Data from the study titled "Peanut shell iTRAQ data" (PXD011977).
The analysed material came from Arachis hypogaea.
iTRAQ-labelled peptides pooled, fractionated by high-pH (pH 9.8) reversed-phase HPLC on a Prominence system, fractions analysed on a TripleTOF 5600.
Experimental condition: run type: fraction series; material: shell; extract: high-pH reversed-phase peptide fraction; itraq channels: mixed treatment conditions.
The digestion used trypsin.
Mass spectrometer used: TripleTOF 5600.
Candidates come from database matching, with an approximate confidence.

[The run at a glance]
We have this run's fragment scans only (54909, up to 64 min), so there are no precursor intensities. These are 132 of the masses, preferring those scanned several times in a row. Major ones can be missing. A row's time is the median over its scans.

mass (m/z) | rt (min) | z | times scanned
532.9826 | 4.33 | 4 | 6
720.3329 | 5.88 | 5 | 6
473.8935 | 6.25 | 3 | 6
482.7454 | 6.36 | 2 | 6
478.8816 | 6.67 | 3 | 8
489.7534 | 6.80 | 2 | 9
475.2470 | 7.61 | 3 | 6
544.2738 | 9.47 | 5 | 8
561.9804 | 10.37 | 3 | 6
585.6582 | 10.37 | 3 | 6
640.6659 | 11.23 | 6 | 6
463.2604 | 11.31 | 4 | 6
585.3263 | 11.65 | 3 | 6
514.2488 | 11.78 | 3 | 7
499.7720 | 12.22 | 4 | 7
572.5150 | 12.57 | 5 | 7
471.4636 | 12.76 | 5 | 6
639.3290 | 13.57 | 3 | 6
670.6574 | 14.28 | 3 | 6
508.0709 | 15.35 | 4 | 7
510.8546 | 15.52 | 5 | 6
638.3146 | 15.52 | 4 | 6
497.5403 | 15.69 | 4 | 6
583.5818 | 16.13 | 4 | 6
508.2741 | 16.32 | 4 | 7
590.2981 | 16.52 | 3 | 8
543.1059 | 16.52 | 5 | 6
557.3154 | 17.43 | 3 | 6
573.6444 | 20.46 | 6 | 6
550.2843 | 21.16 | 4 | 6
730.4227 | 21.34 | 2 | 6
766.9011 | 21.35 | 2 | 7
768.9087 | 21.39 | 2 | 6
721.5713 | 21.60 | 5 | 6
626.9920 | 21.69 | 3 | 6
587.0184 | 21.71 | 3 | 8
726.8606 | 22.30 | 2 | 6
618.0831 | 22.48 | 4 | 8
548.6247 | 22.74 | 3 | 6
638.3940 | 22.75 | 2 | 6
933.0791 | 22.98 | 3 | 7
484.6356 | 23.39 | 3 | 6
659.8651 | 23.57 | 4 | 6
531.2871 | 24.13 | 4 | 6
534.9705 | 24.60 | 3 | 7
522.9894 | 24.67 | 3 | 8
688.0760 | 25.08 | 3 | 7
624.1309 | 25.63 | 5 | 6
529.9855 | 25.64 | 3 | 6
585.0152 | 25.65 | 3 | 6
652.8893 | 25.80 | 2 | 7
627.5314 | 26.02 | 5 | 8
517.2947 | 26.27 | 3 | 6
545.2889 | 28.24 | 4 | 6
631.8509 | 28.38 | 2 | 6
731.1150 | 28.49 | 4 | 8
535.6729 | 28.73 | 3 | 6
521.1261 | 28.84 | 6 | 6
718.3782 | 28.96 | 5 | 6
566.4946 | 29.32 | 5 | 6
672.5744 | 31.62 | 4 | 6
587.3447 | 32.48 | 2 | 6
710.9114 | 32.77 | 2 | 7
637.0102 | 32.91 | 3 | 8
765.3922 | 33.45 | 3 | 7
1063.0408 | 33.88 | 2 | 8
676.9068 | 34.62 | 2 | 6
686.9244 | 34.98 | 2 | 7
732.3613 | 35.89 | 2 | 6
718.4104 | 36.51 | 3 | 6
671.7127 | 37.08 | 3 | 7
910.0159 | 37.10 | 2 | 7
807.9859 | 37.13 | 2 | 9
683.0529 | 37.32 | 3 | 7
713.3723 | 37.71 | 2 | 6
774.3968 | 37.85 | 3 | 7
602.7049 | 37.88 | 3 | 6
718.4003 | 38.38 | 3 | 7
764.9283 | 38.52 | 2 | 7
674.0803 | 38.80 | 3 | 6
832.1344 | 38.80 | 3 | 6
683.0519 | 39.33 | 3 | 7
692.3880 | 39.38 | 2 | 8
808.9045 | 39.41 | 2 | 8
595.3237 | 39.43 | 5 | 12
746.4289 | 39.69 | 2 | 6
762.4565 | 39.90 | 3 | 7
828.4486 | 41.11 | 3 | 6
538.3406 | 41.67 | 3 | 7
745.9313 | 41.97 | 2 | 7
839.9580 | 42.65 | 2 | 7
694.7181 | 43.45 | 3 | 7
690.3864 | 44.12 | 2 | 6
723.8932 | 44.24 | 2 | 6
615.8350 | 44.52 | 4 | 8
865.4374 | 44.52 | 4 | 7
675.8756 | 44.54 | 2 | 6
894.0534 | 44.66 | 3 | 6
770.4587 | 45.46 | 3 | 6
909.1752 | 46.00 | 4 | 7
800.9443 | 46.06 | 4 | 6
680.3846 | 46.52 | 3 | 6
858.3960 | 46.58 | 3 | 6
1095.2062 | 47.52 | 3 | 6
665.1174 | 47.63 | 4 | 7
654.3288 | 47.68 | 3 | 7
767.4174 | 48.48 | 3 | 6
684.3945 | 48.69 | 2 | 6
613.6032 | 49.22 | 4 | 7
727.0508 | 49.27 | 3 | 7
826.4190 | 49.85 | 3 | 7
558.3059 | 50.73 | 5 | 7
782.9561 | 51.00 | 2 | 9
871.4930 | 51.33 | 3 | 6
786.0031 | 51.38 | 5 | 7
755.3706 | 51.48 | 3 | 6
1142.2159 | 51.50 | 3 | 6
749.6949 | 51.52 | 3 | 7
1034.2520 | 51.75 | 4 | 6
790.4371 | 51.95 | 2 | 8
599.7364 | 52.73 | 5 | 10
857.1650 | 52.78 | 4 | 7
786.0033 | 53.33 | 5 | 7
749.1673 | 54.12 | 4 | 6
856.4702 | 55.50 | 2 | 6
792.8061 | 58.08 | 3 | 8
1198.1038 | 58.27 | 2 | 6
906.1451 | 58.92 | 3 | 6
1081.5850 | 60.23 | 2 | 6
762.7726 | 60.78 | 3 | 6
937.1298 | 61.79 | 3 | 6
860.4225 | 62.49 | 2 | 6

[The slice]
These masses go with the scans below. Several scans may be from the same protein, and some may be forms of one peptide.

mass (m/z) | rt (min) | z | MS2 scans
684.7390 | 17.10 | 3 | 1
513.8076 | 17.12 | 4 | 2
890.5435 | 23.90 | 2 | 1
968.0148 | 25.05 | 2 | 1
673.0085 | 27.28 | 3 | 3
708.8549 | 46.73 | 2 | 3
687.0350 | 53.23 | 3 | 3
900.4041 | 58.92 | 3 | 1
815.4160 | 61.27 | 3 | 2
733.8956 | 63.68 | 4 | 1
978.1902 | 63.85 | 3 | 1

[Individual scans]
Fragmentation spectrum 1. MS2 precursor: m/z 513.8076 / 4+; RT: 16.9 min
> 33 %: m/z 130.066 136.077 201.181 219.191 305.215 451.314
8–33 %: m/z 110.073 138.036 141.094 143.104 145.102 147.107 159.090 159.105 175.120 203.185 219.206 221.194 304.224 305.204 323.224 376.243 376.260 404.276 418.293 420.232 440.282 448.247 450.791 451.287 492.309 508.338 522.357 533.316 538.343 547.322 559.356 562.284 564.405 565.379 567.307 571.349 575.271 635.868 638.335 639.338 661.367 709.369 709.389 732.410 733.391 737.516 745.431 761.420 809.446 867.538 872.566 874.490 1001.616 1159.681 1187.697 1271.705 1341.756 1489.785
Leading candidate: [+304.2054]-K[+304.2054]YTWTAEIK[+304.2054] [98%]
Source protein: BAG domain-containing protein (Ahy_B03g067376, A0A445A6Q1)
Peak assignments:
136.077  Imm-Y
159.090  Imm-W
450.791  b2++
451.314  y1+
492.309  b3-H2O++
564.405  y2+
635.868  b5-H2O++
737.516  b1+
872.566  a2+
1001.616  b3+
1187.697  b4+
1271.705  b5-NH3+
1341.756  b6-H2O+

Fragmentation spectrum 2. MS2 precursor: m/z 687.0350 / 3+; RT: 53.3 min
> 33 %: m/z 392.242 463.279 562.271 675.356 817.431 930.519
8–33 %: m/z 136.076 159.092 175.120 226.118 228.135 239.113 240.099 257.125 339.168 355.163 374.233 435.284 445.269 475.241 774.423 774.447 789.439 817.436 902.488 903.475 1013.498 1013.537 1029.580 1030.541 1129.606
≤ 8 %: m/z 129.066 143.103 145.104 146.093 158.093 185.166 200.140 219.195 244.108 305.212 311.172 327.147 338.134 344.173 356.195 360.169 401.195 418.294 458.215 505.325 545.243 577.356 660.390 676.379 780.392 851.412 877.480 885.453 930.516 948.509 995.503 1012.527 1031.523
Leading candidate: [+304.2054]-SAPQELVQQVLSGGWR [99%]
Source protein: Beta-amylase (Ahy_B03g067031, A0A445A5U4)
Peak assignments:
158.093  y1-NH3+
159.092  Imm-W
175.120  y1+
200.140  int(VQ-CO)
226.118  int(PQ)
228.135  int(VQ)
244.108  int(GW)
257.125  int(QQ)
305.212  cleaved tag
344.173  y2-NH3+
355.163  int(PQE)
356.195  int(VQQ)
392.242  b1+
401.195  y3-NH3+
435.284  a2+
445.269  b2-H2O+
458.215  y4-NH3+
463.279  b2+
475.241  y4+
545.243  y5-NH3+
562.271  y5+
675.356  y6+
774.423  y7+
789.439  a5+
817.436  b5+
885.453  y8-NH3+
902.488  y8+
930.519  b6+
1012.527  y9-H2O+
1029.580  b7+
1030.541  y9+
1129.606  y10+

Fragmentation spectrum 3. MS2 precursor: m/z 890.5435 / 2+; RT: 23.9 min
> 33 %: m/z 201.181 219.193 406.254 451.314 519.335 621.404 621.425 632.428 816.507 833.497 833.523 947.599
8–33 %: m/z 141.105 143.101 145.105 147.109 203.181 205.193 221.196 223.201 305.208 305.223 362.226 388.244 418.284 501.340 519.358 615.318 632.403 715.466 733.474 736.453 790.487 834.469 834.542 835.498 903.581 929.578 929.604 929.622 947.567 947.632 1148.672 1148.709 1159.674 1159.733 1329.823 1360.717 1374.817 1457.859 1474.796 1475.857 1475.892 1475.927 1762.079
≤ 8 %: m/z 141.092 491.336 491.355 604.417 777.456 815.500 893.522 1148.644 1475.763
Leading candidate: [+304.2054]-TIITTLPN[+0.9840]GIK[+304.2054] [99%]
Source protein: Complex III subunit II (Ahy_B03g066122, A0A445A372)
Peak assignments:
305.208  cleaved tag
406.254  b1+
451.314  y1+
491.355  a2+
501.340  b2-H2O+
519.335  b2+
604.417  a3+
621.425  y3+
632.428  b3+
715.466  b4-H2O+
733.474  b4+
736.453  y4+
816.507  b5-H2O+
833.497  y5+
929.578  y6-NH3+
929.604  b6-H2O+
947.599  b6+
1148.672  y8+
1159.674  b8+
1374.817  y10+

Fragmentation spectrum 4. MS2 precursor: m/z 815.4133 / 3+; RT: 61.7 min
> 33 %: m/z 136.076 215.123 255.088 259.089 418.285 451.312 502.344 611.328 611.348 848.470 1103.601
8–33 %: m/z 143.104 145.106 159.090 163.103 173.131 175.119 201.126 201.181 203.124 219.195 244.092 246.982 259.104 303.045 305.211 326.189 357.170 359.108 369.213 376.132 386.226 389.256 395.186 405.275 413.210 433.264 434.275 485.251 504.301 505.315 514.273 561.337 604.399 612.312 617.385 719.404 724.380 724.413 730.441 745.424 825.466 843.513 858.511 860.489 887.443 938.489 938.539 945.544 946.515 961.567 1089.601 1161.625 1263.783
Leading candidate: [+304.2054]-SIVDELEAMLDVVDPQPGGR [90%]
Source protein: BAG domain-containing protein (Ahy_B03g067376, A0A445A6Q1)
Peak assignments:
175.119  y1+
305.211  cleaved tag
413.210  y8++
514.273  y5+
604.399  b3+
611.328  y6+
848.470  b5+
961.567  b6+
1161.625  b8+

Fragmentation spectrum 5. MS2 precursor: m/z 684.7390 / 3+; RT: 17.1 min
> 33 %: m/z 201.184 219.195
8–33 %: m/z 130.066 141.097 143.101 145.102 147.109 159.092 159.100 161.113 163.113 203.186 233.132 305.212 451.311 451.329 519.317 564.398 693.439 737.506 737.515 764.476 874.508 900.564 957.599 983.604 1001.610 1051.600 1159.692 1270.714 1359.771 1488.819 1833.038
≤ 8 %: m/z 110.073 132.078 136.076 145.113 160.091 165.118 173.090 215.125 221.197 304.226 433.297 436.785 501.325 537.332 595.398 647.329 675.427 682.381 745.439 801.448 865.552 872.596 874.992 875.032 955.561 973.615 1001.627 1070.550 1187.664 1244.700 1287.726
The same neutral mass as scan 1, at another charge and at about the same time. The peaks in common include scan 1's b1+, b3+, y1+ and y2+.
Leading candidate: [+304.2054]-K[+304.2054]YTWTAEIK[+304.2054] [99%]
Source protein: BAG domain-containing protein (Ahy_B03g067376, A0A445A6Q1)
Peak assignments:
136.076  Imm-Y
159.092  Imm-W
305.212  cleaved tag
451.311  y1+
501.325  b3++
564.398  y2+
675.427  y3-H2O+
693.439  y3+
737.515  b1+
764.476  y4+
801.448  b8++
872.596  a2+
900.564  b2+
973.615  a3+
983.604  b3-H2O+
1001.627  b3+
1051.600  y6+
1270.714  b5-H2O+
1359.771  b6+
1488.819  b7+

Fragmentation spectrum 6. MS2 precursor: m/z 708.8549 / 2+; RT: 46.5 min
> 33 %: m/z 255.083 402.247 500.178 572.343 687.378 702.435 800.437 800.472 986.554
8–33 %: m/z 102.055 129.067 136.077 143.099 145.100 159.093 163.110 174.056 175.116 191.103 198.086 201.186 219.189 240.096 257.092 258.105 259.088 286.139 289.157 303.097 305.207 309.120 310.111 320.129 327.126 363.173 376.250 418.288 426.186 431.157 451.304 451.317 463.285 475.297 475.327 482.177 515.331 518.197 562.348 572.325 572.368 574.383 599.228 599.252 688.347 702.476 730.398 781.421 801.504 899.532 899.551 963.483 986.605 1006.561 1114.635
Leading candidate: [+42.0106]-MEQSVLDGIINR [99%]
Source protein: Serine/threonine-protein phosphatase (Ahy_B06g081309, A0A444YKP1)
Peak assignments:
102.055  Imm-E
174.056  b1+
175.116  y1+
286.139  int(LDG)
289.157  y2+
303.097  b2+
402.247  y3+
431.157  b3+
500.178  b4-H2O+
515.331  y4+
518.197  b4+
572.343  y5+
599.252  b5-H2O+
687.378  y6+
800.472  y7+
899.532  y8+
986.554  y9+
1114.635  y10+

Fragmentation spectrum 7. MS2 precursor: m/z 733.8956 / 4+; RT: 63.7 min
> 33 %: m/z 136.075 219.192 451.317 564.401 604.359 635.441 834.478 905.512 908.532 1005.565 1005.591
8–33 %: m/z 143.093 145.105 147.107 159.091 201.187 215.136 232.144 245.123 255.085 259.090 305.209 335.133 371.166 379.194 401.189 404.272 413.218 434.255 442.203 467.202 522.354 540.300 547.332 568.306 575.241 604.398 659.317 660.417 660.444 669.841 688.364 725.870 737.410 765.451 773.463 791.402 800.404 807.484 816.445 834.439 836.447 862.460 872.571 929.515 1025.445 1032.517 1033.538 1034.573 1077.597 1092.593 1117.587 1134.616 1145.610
Leading candidate: [+304.2054]-VAEMVAQTFGEILFSPGSEALK[+304.2054] [90%]
Source protein: Phosphoinositide phospholipase C (Ahy_B07g087965, A0A444YDD7)
Peak assignments:
451.317  y1+
564.401  y2+
604.359  b3+
635.441  y3+
816.445  b5-H2O+
834.478  b5+
905.512  b6+
908.532  y6+
1005.565  y16-H2O++
1005.591  y7+
1117.587  b8-NH3+
1134.616  b8+

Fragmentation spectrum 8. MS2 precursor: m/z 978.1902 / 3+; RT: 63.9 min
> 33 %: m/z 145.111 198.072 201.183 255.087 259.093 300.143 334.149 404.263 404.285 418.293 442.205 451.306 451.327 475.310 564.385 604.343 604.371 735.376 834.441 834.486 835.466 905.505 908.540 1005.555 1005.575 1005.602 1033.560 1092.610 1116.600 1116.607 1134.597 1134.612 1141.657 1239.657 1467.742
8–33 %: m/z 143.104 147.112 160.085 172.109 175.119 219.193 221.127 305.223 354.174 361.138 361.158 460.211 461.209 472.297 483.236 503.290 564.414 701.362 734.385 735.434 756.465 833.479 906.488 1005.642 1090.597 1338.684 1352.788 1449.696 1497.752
The same neutral mass as scan 7, at another charge and at about the same time. The peaks in common include scan 7's b3+, b5+, b6+, b8+, y6+ and y7+.
Leading candidate: [+304.2054]-VAEMVAQTFGEILFSPGSEALK[+304.2054] [99%]
Source protein: Phosphoinositide phospholipase C (Ahy_B07g087965, A0A444YDD7)
Peak assignments:
404.285  b1+
475.310  b2+
503.290  y7++
604.371  b3+
834.486  b5+
905.505  b6+
908.540  y6+
1005.555  y16-H2O++
1005.575  y7+
1033.560  b7+
1090.597  y18-H2O++
1092.610  y8+
1116.600  b8-H2O+
1134.612  b8+
1338.684  b10+
1352.788  y10+
1467.742  b11+

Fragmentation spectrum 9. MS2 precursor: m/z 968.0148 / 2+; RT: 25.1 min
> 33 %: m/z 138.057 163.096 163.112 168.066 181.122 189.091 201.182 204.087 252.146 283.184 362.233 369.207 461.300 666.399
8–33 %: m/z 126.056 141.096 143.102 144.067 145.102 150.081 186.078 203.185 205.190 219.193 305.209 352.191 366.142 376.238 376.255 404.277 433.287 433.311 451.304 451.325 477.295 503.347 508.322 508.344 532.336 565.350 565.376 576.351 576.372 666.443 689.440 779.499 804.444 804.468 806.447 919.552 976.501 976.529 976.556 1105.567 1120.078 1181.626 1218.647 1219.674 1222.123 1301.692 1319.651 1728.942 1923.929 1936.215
Leading candidate: no reliable match

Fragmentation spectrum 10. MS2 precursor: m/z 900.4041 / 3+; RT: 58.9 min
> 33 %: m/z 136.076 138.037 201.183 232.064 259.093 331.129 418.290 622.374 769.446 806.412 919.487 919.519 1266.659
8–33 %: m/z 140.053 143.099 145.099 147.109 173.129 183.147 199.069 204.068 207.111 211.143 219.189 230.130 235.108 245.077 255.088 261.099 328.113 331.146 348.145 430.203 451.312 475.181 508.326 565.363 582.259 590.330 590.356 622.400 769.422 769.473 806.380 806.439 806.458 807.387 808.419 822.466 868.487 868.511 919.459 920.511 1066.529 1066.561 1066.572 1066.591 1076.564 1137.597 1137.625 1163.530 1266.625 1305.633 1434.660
Leading candidate: [+304.2054]-LGDTDLFAEIENDFTAYGDEC[+57.0215] [35%]
Source protein: urease (Ahy_A10g050566, A0A445B9Q6), if the peptide is right
Peak assignments:
136.076  Imm-Y
418.290  b1+
590.356  b3+
806.412  b5+
919.519  b6+
1066.572  b7+
1137.597  b8+
1266.659  b9+

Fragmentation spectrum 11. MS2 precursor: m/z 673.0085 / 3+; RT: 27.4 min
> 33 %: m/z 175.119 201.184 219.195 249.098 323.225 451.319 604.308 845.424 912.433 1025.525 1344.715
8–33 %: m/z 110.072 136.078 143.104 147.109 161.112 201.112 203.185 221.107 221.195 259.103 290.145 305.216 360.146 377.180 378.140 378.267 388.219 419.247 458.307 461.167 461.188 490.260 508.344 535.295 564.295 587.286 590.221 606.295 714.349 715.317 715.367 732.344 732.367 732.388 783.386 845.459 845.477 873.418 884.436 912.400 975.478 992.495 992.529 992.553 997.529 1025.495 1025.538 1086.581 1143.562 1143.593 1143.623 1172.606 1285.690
Leading candidate: [+304.2054]-Q[-17.0265]HETELFLQNLSDR [70%]
Source protein: BAG domain-containing protein (Ahy_B03g067376, A0A445A6Q1), if the peptide is right
Peak assignments:
110.072  Imm-H
175.119  y1+
290.145  y2+
305.216  cleaved tag
360.146  y3-NH3+
377.180  y3+
490.260  y4+
535.295  b2-H2O+
587.286  y5-NH3+
604.308  y5+
714.349  y6-H2O+
732.367  y6+
783.386  b4+
845.459  y7+
912.433  b5+
975.478  y8-NH3+
992.529  y8+
997.529  a6+
1025.525  b6+
1172.606  b7+
1285.690  b8+

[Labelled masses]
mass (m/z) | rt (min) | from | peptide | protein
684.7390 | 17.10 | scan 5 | [+304.2054]-K[+304.2054]YTWTAEIK[+304.2054] | BAG domain-containing protein (A0A445A6Q1)
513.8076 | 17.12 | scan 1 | [+304.2054]-K[+304.2054]YTWTAEIK[+304.2054] | BAG domain-containing protein (A0A445A6Q1)
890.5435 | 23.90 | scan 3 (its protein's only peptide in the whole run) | [+304.2054]-TIITTLPN[+0.9840]GIK[+304.2054] | Complex III subunit II (A0A445A372) (rests on one peptide)
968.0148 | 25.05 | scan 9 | no label | -
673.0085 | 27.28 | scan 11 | [+304.2054]-Q[-17.0265]HETELFLQNLSDR (uncertain) | BAG domain-containing protein (A0A445A6Q1), if the peptide is right
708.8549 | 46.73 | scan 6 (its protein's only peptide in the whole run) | [+42.0106]-MEQSVLDGIINR | Serine/threonine-protein phosphatase (A0A444YKP1) (rests on one peptide)
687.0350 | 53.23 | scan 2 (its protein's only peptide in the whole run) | [+304.2054]-SAPQELVQQVLSGGWR | Beta-amylase (A0A445A5U4) (rests on one peptide)
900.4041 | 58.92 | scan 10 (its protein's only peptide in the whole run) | [+304.2054]-LGDTDLFAEIENDFTAYGDEC[+57.0215] (only a guess) | urease (A0A445B9Q6), if the peptide is right (rests on one peptide)
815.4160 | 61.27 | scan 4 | [+304.2054]-SIVDELEAMLDVVDPQPGGR | BAG domain-containing protein (A0A445A6Q1)
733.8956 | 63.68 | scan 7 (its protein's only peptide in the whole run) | [+304.2054]-VAEMVAQTFGEILFSPGSEALK[+304.2054] | Phosphoinositide phospholipase C (A0A444YDD7) (rests on one peptide)
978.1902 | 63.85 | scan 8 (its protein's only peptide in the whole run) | [+304.2054]-VAEMVAQTFGEILFSPGSEALK[+304.2054] | Phosphoinositide phospholipase C (A0A444YDD7) (rests on one peptide)

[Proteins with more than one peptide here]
- Scans 1, 4 and 5: 2 peptides of BAG domain-containing protein (Ahy_B03g067376, A0A445A6Q1). These scans cover residues 134-142 and 377-396 of its 440 residues. Scan 11 may belong here too.